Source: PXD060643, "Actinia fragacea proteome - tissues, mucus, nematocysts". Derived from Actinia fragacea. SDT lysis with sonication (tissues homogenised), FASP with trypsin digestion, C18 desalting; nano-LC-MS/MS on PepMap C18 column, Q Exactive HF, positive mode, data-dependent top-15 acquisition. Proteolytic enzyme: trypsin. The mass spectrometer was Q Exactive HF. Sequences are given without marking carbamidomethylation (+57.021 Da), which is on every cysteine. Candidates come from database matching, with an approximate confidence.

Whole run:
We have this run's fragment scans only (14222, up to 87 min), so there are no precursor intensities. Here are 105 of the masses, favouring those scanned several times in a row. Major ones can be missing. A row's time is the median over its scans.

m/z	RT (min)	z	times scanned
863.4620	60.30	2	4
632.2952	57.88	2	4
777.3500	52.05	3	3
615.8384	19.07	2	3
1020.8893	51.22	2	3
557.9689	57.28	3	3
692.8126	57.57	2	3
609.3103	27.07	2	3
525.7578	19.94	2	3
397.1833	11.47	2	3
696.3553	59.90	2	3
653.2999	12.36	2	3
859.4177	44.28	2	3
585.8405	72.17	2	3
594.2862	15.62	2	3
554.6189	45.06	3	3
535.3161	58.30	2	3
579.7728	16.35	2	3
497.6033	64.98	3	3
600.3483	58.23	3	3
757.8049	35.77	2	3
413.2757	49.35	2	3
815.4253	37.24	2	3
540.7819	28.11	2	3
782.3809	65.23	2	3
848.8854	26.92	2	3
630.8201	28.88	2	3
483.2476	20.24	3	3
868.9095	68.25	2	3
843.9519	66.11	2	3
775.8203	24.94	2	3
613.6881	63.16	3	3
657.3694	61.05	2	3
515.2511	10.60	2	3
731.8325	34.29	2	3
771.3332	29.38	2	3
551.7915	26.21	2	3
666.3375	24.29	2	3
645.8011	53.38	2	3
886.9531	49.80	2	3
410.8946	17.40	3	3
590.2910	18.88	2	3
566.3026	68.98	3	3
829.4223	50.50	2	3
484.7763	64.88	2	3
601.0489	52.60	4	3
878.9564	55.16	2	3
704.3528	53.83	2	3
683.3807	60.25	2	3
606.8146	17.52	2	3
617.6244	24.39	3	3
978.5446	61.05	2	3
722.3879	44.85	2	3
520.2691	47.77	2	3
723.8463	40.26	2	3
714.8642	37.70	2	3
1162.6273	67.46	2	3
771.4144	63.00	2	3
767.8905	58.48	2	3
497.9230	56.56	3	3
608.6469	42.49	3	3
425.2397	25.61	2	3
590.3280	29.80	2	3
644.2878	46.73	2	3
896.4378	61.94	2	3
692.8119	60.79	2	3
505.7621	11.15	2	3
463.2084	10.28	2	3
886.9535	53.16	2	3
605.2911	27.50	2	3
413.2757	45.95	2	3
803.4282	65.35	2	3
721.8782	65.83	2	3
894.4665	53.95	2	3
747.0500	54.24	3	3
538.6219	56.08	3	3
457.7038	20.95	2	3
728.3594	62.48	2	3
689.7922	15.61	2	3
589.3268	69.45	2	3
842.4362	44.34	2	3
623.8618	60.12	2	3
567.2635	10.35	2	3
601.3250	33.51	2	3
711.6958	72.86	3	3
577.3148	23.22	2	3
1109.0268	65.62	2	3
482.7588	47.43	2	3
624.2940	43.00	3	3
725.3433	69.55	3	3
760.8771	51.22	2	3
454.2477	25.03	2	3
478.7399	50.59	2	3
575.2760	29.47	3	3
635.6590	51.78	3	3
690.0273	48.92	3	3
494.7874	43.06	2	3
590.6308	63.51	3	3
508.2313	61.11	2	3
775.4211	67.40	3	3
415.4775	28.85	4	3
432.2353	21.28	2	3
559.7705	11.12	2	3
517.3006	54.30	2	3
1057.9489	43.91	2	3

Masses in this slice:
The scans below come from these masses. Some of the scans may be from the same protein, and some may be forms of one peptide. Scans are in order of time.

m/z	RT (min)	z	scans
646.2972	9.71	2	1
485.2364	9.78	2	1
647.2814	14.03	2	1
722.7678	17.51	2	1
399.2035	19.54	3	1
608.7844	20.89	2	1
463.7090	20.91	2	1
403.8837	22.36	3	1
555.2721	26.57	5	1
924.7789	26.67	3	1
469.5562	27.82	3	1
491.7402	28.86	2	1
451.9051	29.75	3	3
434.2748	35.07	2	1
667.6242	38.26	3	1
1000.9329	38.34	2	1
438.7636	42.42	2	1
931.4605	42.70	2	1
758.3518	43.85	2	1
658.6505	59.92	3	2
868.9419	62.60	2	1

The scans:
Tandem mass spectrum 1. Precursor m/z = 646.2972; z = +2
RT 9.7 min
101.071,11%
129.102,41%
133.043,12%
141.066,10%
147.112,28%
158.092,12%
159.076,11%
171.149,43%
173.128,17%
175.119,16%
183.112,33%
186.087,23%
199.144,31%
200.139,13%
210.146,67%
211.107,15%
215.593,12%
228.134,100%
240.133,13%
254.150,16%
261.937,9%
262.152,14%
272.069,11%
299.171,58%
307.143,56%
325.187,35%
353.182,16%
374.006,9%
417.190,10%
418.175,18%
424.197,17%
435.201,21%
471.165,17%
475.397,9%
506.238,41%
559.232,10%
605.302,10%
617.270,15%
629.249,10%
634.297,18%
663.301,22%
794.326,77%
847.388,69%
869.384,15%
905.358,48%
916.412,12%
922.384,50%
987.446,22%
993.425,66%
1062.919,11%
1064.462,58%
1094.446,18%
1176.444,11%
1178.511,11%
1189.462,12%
Annotated peaks: 101.071 imm. Q, 129.102 y1-18, 133.043 imm. C(cam), 147.112 y1, 158.092 internal-NA-28, 186.087 internal-NA, 200.139 a2, 211.107 b2-17, 228.134 b2, 299.171 b3, 307.143 y2, 353.182 b4-17, 417.190 y3-18, 418.175 y3-17, 435.201 y3, 506.238 y4, 617.270 y5-17, 634.297 y5, 794.326 y6, 905.358 y7-17, 922.384 y7, 993.425 y8, 1064.462 y9, 1178.511 y10
Top hit: LNAAQCQAQCK
Confidence: 0.99

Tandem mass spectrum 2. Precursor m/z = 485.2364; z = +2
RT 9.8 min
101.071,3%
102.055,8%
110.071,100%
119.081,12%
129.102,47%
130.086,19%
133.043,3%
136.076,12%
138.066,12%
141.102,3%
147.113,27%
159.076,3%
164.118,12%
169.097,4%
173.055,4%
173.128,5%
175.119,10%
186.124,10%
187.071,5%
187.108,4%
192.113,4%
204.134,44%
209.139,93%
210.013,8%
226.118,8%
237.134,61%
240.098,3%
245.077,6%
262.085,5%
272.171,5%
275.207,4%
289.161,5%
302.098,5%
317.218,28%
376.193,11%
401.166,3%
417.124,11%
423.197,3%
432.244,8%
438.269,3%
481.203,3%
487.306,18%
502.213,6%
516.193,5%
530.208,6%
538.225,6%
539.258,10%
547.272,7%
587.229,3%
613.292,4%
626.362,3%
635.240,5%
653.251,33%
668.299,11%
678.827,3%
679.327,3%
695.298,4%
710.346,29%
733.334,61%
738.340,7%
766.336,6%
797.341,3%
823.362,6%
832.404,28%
Annotated peaks: 102.055 imm. E, 110.071 imm. H, 129.102 y1-18, 130.086 y1-17, 147.113 y1, 159.076 internal-GE-28, 186.124 y2-18, 187.071 internal-GE, 187.108 y2-17, 204.134 y2, 209.139 a2, 237.134 b2, 245.077 internal-ED, 302.098 internal-GED, 317.218 y3, 401.166 internal-VGED, 417.124 internal-GEDD, 423.197 b4, 432.244 y4, 538.225 b5, 547.272 y5, 635.240 b6-18, 653.251 b6, 733.334 y7, 738.340 a7, 766.336 b7, 823.362 b8, 832.404 y8
Top hit: HVGEDDLGK
Confidence: 0.99

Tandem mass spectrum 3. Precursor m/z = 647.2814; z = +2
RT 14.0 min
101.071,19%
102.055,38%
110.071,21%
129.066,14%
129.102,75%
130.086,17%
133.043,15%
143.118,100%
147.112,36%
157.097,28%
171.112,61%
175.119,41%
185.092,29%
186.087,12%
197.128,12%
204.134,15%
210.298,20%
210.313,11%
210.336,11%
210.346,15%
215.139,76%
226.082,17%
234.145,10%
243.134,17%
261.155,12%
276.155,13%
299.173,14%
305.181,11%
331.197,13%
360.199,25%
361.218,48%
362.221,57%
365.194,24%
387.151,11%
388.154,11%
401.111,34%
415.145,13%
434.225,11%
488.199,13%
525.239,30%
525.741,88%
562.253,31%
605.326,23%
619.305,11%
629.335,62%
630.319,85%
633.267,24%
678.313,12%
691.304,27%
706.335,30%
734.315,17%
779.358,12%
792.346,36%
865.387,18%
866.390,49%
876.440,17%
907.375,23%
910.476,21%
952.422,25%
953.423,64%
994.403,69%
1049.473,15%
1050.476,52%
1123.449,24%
Annotated peaks: 101.071 imm. Q, 102.055 imm. E, 143.118 a2, 171.112 b2, 175.119 y1, 360.199 y3, 562.253 y5, 691.304 y6, 792.346 y7, 907.375 y8, 994.403 y9, 1123.449 y10
Top hit: GLESDTESDQGR
Confidence: 0.99

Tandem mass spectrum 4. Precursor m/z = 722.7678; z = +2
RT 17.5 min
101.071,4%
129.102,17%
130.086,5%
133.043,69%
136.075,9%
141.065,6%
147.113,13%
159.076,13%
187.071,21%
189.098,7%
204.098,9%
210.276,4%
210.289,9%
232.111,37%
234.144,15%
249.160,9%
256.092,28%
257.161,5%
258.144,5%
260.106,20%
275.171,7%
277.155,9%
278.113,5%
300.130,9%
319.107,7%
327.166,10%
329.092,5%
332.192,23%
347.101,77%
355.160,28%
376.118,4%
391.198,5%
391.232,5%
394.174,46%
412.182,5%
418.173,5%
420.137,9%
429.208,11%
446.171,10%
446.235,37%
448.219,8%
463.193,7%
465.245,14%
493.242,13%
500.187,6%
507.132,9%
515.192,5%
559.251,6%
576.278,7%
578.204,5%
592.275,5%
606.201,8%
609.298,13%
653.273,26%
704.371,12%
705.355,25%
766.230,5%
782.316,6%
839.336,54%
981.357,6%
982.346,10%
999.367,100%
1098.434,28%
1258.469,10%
Annotated peaks: 129.102 y1-18, 130.086 y1-17, 133.043 imm. C(cam), 147.113 y1, 159.076 a2, 187.071 b2, 232.111 internal-CV-28, 234.144 y2, 260.106 internal-CV, 319.107 a3, 329.092 b3-18, 347.101 b3, 394.174 y3, 418.173 a4, 420.137 internal-CVC, 446.171 b4, 493.242 y4, 500.187 y8(2+), 507.132 internal-CGEC, 578.204 a5, 606.201 b5, 653.273 y5, 782.316 y6, 839.336 y7, 981.357 y8-18, 982.346 y8-17, 999.367 y8, 1098.434 y9, 1258.469 y10
Top hit: GECVCGECVCSK
Confidence: 0.99

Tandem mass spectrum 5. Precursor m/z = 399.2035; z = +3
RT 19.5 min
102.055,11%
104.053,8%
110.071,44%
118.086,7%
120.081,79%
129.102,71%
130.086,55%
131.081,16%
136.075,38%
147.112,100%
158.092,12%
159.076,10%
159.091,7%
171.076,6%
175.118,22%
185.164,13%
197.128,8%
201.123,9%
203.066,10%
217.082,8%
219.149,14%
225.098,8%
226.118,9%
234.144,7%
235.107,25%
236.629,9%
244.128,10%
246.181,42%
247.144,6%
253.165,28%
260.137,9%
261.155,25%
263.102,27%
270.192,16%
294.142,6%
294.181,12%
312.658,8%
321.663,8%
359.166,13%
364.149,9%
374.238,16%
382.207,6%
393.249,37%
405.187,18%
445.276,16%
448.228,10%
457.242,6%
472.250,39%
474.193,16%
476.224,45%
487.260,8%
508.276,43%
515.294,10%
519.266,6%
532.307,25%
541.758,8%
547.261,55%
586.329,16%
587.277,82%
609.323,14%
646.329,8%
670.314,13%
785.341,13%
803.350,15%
Annotated peaks: 120.081 imm. F, 129.102 y1-18, 130.086 y1-17, 147.112 y1, 197.128 y3(2+), 203.066 internal-SD, 217.082 internal-DT, 219.149 internal-FV-28, 235.107 internal-DF-28, 236.629 b4(2+), 246.181 y2, 247.144 internal-FV, 253.165 b2-17, 263.102 internal-DF, 270.192 b2, 294.142 b5(2+), 359.166 internal-RSD, 364.149 internal-TDF, 393.249 y3, 472.250 b4, 474.193 internal-RSDD, 508.276 y4, 541.758 y9(2+), 587.277 b5, 609.323 y5, 670.314 b6-18, 785.341 b7-18, 803.350 b7
Top hit: IRSDDTDFVK
Confidence: 0.99

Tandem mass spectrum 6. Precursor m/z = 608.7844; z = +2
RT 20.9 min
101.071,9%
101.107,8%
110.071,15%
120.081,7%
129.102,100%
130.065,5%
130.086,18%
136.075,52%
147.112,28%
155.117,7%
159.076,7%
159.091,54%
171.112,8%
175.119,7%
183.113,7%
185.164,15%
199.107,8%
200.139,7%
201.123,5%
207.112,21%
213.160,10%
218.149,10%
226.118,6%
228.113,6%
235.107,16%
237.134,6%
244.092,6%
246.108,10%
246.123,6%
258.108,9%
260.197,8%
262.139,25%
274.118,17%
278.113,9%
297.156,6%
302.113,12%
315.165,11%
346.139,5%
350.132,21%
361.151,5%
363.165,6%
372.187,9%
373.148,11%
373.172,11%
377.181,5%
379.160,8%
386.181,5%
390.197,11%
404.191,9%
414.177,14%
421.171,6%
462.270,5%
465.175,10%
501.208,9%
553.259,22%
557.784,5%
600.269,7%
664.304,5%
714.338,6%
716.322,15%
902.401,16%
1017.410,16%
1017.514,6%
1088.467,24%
Annotated peaks: 101.071 imm. Q, 101.107 a1, 129.102 y1-18, 130.086 y1-17, 136.075 imm. Y, 147.112 y1, 159.091 imm. W, 183.113 b2-17, 200.139 b2, 244.092 internal-QD, 262.139 y2, 274.118 internal-DW-28, 297.156 b3-18, 302.113 internal-DW, 315.165 b3, 372.187 y3-18, 373.148 internal-ADW, 373.172 y3-17, 390.197 y3, 465.175 internal-DWY, 553.259 y4, 600.269 prec-17(2+), 664.304 b5, 716.322 y5, 902.401 y6, 1088.467 y8
Top hit: KADWYYQDK
Confidence: 0.99

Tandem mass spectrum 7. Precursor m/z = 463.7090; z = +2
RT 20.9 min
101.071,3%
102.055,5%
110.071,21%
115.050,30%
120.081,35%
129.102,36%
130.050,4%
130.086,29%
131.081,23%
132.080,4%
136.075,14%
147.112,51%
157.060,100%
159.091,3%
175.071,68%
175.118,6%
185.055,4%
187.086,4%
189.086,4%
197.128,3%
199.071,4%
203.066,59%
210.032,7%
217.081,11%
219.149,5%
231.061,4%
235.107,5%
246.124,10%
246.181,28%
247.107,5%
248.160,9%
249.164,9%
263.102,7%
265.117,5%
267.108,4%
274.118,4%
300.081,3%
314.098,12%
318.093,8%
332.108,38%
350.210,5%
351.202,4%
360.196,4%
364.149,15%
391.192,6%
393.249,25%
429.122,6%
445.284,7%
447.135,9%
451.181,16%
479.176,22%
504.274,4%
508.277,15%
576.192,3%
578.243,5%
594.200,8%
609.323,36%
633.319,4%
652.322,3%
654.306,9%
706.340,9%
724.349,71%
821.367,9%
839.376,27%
Against scan 5, this peptide measures about 269.19 Da lighter. The peaks in common include that scan's y1, y2, y3, y4 and y5. Moved by the same mass: that scan's b4 to 203.066 (b2 here), b5 to 318.093 (b3 here).
Annotated peaks: 120.081 imm. F, 129.102 y1-18, 130.086 y1-17, 147.112 y1, 175.071 a2, 185.055 b2-18, 189.086 internal-DT-28, 199.071 internal-DT-18, 203.066 b2, 217.081 internal-DT, 231.061 internal-DD, 235.107 internal-DF-28, 246.181 y2, 263.102 internal-DF, 300.081 b3-18, 314.098 internal-DDT-18, 318.093 b3, 332.108 internal-DDT, 364.149 internal-TDF, 393.249 y3, 447.135 internal-DDTD, 479.176 internal-DTDF, 508.277 y4, 609.323 y5, 706.340 y6-18, 724.349 y6, 821.367 y7-18, 839.376 y7
Top hit: SDDTDFVK
Confidence: 0.99

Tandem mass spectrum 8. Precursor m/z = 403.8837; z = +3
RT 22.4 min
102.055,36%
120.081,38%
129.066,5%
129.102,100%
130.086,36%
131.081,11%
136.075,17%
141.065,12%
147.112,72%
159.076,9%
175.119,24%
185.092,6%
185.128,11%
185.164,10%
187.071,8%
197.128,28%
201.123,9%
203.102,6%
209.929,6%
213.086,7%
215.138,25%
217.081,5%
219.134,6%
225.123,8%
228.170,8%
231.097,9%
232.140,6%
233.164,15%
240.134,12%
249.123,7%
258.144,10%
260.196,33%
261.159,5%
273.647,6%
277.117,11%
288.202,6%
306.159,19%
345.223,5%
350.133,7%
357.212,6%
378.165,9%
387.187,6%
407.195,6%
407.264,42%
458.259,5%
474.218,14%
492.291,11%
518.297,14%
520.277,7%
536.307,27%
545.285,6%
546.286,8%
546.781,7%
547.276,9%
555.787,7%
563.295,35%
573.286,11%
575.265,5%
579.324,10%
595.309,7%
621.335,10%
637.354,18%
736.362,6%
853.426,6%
Annotated peaks: 102.055 imm. E, 120.081 imm. F, 129.102 y1-18, 130.086 y1-17, 147.112 y1, 228.170 b2, 260.196 y2, 357.212 b3, 378.165 internal-TEF, 407.264 y3, 458.259 b4, 474.218 internal-KETD, 518.297 y4-18, 536.307 y4, 546.781 y9-18(2+), 547.276 y9-17(2+), 555.787 y9(2+), 573.286 b5, 637.354 y5, 853.426 y7
Top hit: VKETDTEFLK
Confidence: 0.99

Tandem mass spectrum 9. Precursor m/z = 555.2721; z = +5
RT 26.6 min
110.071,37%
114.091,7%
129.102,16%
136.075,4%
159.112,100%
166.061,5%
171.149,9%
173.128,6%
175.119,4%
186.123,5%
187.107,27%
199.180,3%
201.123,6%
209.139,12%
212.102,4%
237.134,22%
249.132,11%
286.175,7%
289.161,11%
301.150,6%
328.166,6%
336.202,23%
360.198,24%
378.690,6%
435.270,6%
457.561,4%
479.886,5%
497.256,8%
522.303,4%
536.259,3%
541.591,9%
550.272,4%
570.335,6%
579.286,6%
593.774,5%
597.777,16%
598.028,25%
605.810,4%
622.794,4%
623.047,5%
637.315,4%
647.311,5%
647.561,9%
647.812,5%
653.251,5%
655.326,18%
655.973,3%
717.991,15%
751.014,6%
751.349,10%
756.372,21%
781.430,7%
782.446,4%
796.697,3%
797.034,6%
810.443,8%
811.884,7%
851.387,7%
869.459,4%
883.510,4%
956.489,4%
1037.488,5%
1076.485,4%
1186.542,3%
Annotated peaks: 110.071 imm. H, 159.112 a2, 173.128 internal-SL-28, 175.119 y1, 186.123 internal-GK, 187.107 b2, 201.123 internal-SL, 209.139 internal-VH-28, 237.134 internal-VH, 249.132 y5(2+), 286.175 b3, 289.161 y3, 328.166 y7(2+), 336.202 internal-VVH, 360.198 y4, 378.690 y8(2+), 435.270 internal-VVVH, 479.886 y15(3+), 497.256 y5, 522.303 b5, 536.259 y11(2+), 541.591 y17(3+), 579.286 y18(3+), 593.774 y12(2+), 637.315 y7-18, 655.326 y7, 655.973 y20(3+), 717.991 y22(3+), 751.014 y23(3+), 751.349 y23(3+) M+1, 756.372 y8, 796.697 y24(3+), 797.034 y24(3+) M+1, 811.884 y17(2+), 869.459 y9, 956.489 y10, 1037.488 b10, 1076.485 y22(2+), 1186.542 y12
Top hit: SVVVHVGEDDLGKGGHDDSLTTGHAGGR
Confidence: 0.99

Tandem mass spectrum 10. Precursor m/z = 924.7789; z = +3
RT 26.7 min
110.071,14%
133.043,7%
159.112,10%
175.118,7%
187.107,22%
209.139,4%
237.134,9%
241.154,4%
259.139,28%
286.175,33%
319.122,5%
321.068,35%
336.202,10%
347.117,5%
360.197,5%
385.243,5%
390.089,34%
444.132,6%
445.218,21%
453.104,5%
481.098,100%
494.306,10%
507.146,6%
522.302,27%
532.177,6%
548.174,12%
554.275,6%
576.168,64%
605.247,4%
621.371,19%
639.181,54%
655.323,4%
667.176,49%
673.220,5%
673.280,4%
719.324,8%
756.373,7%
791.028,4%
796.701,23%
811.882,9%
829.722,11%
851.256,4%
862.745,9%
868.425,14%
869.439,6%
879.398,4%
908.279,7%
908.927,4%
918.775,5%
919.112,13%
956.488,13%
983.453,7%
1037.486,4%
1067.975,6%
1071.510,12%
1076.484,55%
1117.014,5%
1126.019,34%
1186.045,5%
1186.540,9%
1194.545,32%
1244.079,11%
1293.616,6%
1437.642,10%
Same neutral mass as scan 9, in a different charge state and at about the same time. Recurring here: that scan's y1, y4, y7, y8, y10, y12, y17(2+) and y22(2+).
Annotated peaks: 110.071 imm. H, 159.112 a2, 175.118 y1, 187.107 b2, 209.139 internal-VH-28, 237.134 internal-VH, 286.175 b3, 336.202 internal-VVH, 360.197 y4, 385.243 b4, 494.306 a5, 522.302 b5, 554.275 y6, 621.371 b6, 655.323 y7, 719.324 y15(2+), 756.373 y8, 811.882 y17(2+), 829.722 y25(3+), 862.745 y26(3+), 868.425 y18(2+), 908.927 b18(2+), 918.775 prec-18(3+), 919.112 prec-18(3+) M+1, 956.488 y10, 983.453 y20(2+), 1037.486 b10, 1067.975 y22-17(2+), 1071.510 y11, 1076.484 y22(2+), 1117.014 y23-18(2+), 1126.019 y23(2+), 1186.540 y12, 1194.545 y24(2+), 1244.079 y25(2+), 1293.616 y26(2+), 1437.642 y15
Top hit: SVVVHVGEDDLGKGGHDDSLTTGHAGGR
Confidence: 0.99

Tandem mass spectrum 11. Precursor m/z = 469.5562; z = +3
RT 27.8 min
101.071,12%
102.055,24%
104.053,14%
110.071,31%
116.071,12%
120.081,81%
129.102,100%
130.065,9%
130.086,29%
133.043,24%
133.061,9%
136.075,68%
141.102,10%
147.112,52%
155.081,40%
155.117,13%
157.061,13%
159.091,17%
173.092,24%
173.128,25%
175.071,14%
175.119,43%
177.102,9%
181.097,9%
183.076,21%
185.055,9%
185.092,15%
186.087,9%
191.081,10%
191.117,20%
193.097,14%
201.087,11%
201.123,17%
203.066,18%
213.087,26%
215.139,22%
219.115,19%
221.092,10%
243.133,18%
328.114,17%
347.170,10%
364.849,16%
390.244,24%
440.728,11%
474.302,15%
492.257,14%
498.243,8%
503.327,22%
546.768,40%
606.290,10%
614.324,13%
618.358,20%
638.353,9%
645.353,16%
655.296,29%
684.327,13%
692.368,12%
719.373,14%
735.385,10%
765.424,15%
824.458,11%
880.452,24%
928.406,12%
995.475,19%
Annotated peaks: 102.055 a1, 120.081 imm. F, 173.092 a2, 175.119 y1, 183.076 b2-18, 201.087 b2, 328.114 internal-PDD, 364.849 y9(3+), 390.244 y3, 440.728 y7(2+), 498.243 y8(2+), 503.327 y4, 546.768 y9(2+), 618.358 y5, 765.424 y6, 880.452 y7, 995.475 y8
Top hit: EANPDDFDLSKR
Confidence: 0.99

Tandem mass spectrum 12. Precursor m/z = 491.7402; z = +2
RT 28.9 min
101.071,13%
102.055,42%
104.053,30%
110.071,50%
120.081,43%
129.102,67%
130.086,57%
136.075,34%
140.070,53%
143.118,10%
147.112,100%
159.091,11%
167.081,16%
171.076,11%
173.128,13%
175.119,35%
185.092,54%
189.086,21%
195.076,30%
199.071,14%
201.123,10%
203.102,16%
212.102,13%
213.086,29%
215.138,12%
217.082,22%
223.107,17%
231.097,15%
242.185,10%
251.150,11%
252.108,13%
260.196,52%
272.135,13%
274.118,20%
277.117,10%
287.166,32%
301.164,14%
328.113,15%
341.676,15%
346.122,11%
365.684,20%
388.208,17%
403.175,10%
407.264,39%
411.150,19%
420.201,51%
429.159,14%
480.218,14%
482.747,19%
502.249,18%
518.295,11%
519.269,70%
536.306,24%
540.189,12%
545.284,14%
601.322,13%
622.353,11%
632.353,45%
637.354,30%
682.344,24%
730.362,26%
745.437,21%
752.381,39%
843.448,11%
Relative to scan 8, this peptide measures about 227.16 Da lighter. The peaks in common include that scan's y1, y2, y3, y4 and y5. Moved by the same mass: scan 8's b4 to 231.097 (b2 here), b5 to 346.122 (b3 here).
Annotated peaks: 102.055 a1, 120.081 imm. F, 129.102 y1-18, 130.086 y1-17, 147.112 y1, 203.102 a2, 213.086 b2-18, 231.097 b2, 242.185 y2-18, 260.196 y2, 328.113 b3-18, 346.122 b3, 407.264 y3, 429.159 b4-18, 518.295 y4-18, 536.306 y4, 637.354 y5, 752.381 y6
Top hit: ETDTEFLK
Confidence: 0.99

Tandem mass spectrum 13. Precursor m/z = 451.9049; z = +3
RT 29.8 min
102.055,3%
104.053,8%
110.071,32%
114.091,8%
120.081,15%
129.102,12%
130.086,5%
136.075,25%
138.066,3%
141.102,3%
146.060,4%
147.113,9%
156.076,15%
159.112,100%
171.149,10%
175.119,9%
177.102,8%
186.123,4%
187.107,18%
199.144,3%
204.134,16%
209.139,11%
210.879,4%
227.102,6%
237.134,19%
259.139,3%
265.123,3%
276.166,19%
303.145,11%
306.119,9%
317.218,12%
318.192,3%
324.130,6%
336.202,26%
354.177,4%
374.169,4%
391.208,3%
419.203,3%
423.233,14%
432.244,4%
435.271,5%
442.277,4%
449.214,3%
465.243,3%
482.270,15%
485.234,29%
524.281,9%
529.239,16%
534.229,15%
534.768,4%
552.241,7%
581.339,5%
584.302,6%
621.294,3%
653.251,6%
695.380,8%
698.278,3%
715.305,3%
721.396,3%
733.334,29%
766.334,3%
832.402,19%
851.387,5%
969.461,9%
Relative to scan 2, the neutral mass is about 384.23 Da heavier. The peaks in common include that scan's y1, y2, y3, y4, y7 and y8.
Annotated peaks: 102.055 imm. E, 110.071 imm. H, 129.102 y1-18, 130.086 y1-17, 147.113 y1, 159.112 y3(2+), 171.149 internal-VV-28, 186.123 y2-18, 187.107 b2, 199.144 internal-VV, 204.134 y2, 209.139 internal-VH-28, 237.134 internal-VH, 317.218 y3, 336.202 internal-VVH, 432.244 y4, 435.271 internal-VVVH, 485.234 y9(2+), 534.768 y10(2+), 584.302 y11(2+), 733.334 y7, 832.402 y8, 969.461 y9
Top hit: SVVVHVGEDDLGK
Confidence: 0.99

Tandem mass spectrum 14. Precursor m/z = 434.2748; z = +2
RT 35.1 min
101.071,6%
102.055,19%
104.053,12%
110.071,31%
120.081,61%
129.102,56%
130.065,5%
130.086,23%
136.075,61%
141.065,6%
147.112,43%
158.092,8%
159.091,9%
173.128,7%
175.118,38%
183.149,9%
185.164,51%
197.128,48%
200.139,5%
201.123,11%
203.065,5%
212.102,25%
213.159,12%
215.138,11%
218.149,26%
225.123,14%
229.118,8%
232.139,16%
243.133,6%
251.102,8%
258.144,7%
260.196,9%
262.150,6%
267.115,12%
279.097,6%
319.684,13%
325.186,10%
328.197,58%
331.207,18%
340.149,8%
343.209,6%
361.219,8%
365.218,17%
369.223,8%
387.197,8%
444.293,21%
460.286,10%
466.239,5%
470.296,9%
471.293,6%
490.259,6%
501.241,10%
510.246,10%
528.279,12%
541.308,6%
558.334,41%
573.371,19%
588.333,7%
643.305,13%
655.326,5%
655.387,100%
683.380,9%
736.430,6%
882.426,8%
Annotated peaks: 158.092 y1-17, 175.118 y1, 185.164 a2, 213.159 b2, 232.139 y2, 319.684 y6-17(2+), 325.186 internal-LPN, 328.197 y6(2+), 331.207 y3, 444.293 y4, 541.308 y5-17, 558.334 y5, 655.387 y6
Top hit: VLPNIVGR
Confidence: 0.99

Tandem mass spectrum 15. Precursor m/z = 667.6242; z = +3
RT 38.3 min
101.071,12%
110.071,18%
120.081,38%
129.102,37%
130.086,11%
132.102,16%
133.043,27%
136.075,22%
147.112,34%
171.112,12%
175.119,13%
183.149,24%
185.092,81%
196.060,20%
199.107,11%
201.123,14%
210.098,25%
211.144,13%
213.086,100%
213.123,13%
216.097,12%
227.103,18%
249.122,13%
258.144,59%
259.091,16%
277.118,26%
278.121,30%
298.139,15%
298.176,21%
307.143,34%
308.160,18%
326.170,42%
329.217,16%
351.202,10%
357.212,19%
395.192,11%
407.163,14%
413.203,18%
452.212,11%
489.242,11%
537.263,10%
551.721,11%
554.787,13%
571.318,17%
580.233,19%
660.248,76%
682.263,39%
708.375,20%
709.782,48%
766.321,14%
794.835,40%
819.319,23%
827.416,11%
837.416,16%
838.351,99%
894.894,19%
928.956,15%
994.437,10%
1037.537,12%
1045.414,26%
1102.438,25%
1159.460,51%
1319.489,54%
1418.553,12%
Annotated peaks: 110.071 imm. H, 129.102 y1-18, 130.086 y1-17, 133.043 imm. C(cam), 147.112 y1, 171.112 internal-GL, 183.149 internal-PI-28, 185.092 a2, 199.107 internal-PE-28, 201.123 internal-IS, 211.144 internal-PI, 213.086 b2, 227.103 internal-PE, 258.144 internal-ISG, 298.176 a3, 307.143 y2, 308.160 b3-18, 326.170 b3, 357.212 internal-SGLV, 395.192 b4-18, 413.203 b4, 452.212 b5-18, 551.721 y10(2+), 580.233 y11(2+), 660.248 y12(2+), 682.263 y6, 709.782 y13(2+), 766.321 y14(2+), 794.835 y15(2+), 819.319 y7, 838.351 y16(2+), 894.894 y17(2+), 1045.414 y9, 1102.438 y10, 1159.460 y11, 1319.489 y12, 1418.553 y13
Top hit: DPISGLVCGGPEHGSCACK
Confidence: 0.99

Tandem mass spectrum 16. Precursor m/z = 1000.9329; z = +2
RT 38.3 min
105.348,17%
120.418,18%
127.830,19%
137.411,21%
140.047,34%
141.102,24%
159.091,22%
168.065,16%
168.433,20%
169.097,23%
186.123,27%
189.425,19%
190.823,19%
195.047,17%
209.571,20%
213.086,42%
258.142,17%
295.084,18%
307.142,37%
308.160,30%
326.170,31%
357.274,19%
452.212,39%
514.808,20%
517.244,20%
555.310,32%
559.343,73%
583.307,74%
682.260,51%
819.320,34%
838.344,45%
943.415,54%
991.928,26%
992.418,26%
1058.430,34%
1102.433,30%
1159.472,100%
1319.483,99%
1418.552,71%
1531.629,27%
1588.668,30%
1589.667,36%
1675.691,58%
The same neutral mass as scan 15, at another charge and at about the same time. Shared peaks include that scan's b3, y2, y6, y7, y10, y12, y13 and y16(2+).
Annotated peaks: 213.086 b2, 258.142 internal-ISG, 307.142 y2, 308.160 b3-18, 326.170 b3, 452.212 b5-18, 555.310 a6, 583.307 b6, 682.260 y6, 819.320 y7, 838.344 y16(2+), 943.415 y18(2+), 991.928 prec-18(2+), 992.418 prec-17(2+), 1102.433 y10, 1319.483 y12, 1418.552 y13, 1531.629 y14, 1588.668 y15, 1589.667 y15 M+1, 1675.691 y16
Top hit: DPISGLVCGGPEHGSCACK
Confidence: 0.99

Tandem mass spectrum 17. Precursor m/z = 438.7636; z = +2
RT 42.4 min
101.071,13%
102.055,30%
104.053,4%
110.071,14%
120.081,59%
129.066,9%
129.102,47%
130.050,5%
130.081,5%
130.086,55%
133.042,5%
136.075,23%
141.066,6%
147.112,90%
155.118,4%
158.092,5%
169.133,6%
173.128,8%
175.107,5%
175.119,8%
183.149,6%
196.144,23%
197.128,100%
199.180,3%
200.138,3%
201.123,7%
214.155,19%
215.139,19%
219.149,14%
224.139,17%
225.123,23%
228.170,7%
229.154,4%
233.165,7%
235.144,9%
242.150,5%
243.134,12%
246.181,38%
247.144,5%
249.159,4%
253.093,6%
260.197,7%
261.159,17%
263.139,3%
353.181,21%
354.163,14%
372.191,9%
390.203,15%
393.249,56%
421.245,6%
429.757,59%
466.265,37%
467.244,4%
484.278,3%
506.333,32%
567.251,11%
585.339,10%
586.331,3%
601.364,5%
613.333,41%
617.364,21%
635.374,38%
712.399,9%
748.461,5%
Annotated peaks: 101.071 a1, 102.055 imm. E, 120.081 imm. F, 129.102 y1-18, 130.086 y1-17, 147.112 y1, 214.155 a2, 215.139 internal-LE-28, 219.149 internal-FV-28, 224.139 b2-18, 225.123 b2-17, 228.170 y2-18, 229.154 y2-17, 233.165 internal-IF-28, 242.150 b2, 243.134 internal-LE, 246.181 y2, 247.144 internal-FV, 261.159 internal-IF, 353.181 b3-18, 354.163 b3-17, 372.191 internal-EIF-18, 390.203 internal-EIF, 393.249 y3, 429.757 prec-18(2+), 466.265 b4-18, 484.278 b4, 506.333 y4, 613.333 b5-18, 617.364 y5-18, 635.374 y5, 712.399 b6-18, 748.461 y6
Top hit: QLEIFVK
Confidence: 0.99

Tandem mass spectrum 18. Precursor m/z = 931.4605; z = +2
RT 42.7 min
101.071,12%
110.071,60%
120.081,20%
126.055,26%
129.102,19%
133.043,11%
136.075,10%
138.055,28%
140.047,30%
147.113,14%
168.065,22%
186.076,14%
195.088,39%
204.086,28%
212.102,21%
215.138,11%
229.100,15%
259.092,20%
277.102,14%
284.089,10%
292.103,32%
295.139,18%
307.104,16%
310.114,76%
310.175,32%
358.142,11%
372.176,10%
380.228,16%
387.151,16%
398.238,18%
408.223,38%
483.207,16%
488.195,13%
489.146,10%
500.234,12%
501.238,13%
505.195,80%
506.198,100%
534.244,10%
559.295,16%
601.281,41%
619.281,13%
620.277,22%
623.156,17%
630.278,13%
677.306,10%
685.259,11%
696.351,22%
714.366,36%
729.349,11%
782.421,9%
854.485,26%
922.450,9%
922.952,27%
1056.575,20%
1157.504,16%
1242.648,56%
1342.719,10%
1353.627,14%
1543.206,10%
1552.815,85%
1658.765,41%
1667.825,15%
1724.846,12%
Annotated peaks: 110.071 imm. H, 195.088 b2, 292.103 b3-18, 310.114 b3, 559.295 y4, 620.277 b6, 677.306 b7, 854.485 y7, 922.450 prec-18(2+), 922.952 prec-17(2+), 1056.575 y9, 1242.648 y11, 1552.815 y14, 1667.825 y15, 1724.846 y16
Top hit: HGDPNVGETTPVVTWPR
Confidence: 0.99

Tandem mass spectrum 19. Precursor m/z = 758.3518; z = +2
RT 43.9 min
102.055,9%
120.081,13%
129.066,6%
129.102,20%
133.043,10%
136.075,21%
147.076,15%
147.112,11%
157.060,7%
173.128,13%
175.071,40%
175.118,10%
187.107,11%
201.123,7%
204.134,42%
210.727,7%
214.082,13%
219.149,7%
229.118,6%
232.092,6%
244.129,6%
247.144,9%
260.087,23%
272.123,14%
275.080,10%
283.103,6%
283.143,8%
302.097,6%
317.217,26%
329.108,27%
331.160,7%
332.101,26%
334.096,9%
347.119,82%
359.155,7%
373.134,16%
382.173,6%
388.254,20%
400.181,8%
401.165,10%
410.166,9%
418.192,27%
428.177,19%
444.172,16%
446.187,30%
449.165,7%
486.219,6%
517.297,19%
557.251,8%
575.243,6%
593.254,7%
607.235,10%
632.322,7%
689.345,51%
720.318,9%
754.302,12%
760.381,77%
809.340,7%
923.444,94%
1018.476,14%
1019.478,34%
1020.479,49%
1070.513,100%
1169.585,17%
Annotated peaks: 102.055 imm. E, 120.081 imm. F, 129.066 internal-AG, 129.102 y1-18, 136.075 imm. Y, 147.076 a2, 147.112 y1, 157.060 b2-18, 175.071 b2, 187.107 y2-17, 204.134 y2, 214.082 b3-18, 219.149 internal-VF-28, 232.092 b3, 247.144 internal-VF, 260.087 internal-SGD, 272.123 internal-GDV, 302.097 internal-GDE, 317.217 y3, 329.108 b4-18, 347.119 b4, 359.155 internal-SGDV, 373.134 internal-AGDE, 382.173 internal-FYA, 388.254 y4, 418.192 a5, 428.177 b5-18, 446.187 b5, 517.297 y5, 575.243 b6-18, 593.254 b6, 632.322 y6, 689.345 y7, 760.381 y8, 809.340 b8-18, 923.444 y9, 1070.513 y10, 1169.585 y11
Top hit: SSGDVFYAGDEAIGK
Confidence: 0.99

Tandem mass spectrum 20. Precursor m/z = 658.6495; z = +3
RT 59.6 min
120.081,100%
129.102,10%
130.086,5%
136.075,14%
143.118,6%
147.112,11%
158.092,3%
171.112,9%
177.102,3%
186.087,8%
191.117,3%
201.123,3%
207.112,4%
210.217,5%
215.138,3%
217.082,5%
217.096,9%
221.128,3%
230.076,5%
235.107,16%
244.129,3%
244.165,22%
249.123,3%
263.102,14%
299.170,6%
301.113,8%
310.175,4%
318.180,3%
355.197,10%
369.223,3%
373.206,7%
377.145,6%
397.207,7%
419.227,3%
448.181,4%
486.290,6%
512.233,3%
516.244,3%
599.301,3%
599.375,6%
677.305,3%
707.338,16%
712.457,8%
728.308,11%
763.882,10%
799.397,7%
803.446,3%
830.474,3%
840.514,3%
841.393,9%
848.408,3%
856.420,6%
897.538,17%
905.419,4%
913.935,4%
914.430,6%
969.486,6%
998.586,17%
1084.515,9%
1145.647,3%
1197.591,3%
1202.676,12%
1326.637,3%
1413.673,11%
Annotated peaks: no ion series assigned
Top hit: unassigned

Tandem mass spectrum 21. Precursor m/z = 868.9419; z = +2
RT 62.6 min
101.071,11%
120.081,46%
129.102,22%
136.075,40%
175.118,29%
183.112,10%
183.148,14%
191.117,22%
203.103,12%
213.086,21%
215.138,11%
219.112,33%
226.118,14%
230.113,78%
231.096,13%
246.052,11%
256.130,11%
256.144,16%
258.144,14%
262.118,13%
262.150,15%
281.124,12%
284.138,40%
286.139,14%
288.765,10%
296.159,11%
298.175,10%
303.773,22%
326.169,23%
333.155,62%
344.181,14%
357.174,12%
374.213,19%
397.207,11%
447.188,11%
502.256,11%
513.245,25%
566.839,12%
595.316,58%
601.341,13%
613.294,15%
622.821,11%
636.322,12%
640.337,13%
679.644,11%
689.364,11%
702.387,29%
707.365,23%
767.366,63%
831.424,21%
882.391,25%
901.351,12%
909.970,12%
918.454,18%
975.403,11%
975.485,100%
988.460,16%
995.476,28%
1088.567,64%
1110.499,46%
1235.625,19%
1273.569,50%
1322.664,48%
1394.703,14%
Annotated peaks: 101.071 imm. Q, 120.081 imm. F, 175.118 y1, 203.103 a2, 213.086 b2-18, 230.113 internal-TGA, 231.096 b2, 258.144 internal-LGS, 326.169 b3-18, 344.181 b3, 374.213 y3, 397.207 b4-18, 502.256 b5, 601.341 y6, 702.387 y7, 831.424 y8, 918.454 y9, 975.485 y10, 1088.567 y11, 1235.625 y12, 1322.664 y13
Top hit: ETLASFLGSETGAVAQR
Confidence: 0.99

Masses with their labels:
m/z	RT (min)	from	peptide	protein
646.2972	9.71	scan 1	LNAAQCQAQCK	Integrin beta (A0A6P8I7I9)
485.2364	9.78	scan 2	HVGEDDLGK	Superoxide dismutase [Cu-Zn] (A0A6P8IYQ1)
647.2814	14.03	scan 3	GLESDTESDQGR	Dystrophin-like (A0A6P8HTY3)
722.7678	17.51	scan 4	GECVCGECVCSK	Integrin beta (A0A6P8I7I9)
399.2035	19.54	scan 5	IRSDDTDFVK	Uncharacterized protein LOC116288480 isoform X1 (A0A6P8H6L8)
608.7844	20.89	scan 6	KADWYYQDK	Uncharacterized protein LOC116288480 isoform X1 (A0A6P8H6L8)
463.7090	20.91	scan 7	SDDTDFVK	Uncharacterized protein LOC116288480 isoform X1 (A0A6P8H6L8)
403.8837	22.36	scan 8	VKETDTEFLK	Uncharacterized protein LOC116288480 isoform X1 (A0A6P8H6L8)
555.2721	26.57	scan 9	SVVVHVGEDDLGKGGHDDSLTTGHAGGR	Superoxide dismutase [Cu-Zn] (A0A6P8IYQ1)
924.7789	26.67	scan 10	SVVVHVGEDDLGKGGHDDSLTTGHAGGR	Superoxide dismutase [Cu-Zn] (A0A6P8IYQ1)
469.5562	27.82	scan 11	EANPDDFDLSKR	Protein MIX23 (A0A6P8HCC2)
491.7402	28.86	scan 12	ETDTEFLK	Uncharacterized protein LOC116288480 isoform X1 (A0A6P8H6L8)
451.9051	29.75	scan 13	SVVVHVGEDDLGK	Superoxide dismutase [Cu-Zn] (A0A6P8IYQ1)
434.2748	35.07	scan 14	VLPNIVGR	Actin-like (A0A6P8IPH7)
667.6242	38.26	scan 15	DPISGLVCGGPEHGSCACK	Integrin beta (A0A6P8I7I9)
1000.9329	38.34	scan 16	DPISGLVCGGPEHGSCACK	Integrin beta (A0A6P8I7I9)
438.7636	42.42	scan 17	QLEIFVK	Integrin beta (A0A6P8I7I9)
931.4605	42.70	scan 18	HGDPNVGETTPVVTWPR	Carboxylic ester hydrolase (A0A6P8I6I9)
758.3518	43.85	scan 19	SSGDVFYAGDEAIGK	Actin-like (A0A6P8IPH7)
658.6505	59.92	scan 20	unlabelled	-
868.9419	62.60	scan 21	ETLASFLGSETGAVAQR	Integrin beta (A0A6P8I7I9)

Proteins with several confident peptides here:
- Scans 1, 4, 15, 16, 17 and 21: 5 peptides of Integrin beta (LOC116296725, A0A6P8I7I9, Actinia tenebrosa). These scans cover residues 330-346, 530-541, 564-582, 663-673 and 712-718 of its 798 residues.
- Scans 2, 9, 10 and 13: 3 peptides of Superoxide dismutase [Cu-Zn] (LOC116305326, A0A6P8IYQ1, Actinia tenebrosa). These scans cover residues 115-142 of its 153 residues.
- Scans 5, 6, 7, 8 and 12: 5 peptides of Uncharacterized protein LOC116288480 isoform X1 (LOC116288480, A0A6P8H6L8, Actinia tenebrosa). These scans cover residues 49-58, 87-95 and 109-118 of its 366 residues.
- Scans 14 and 19: 2 peptides of Actin-like (LOC116303049, A0A6P8IPH7, Actinia tenebrosa). These scans cover residues 26-33 and 36-50 of its 350 residues.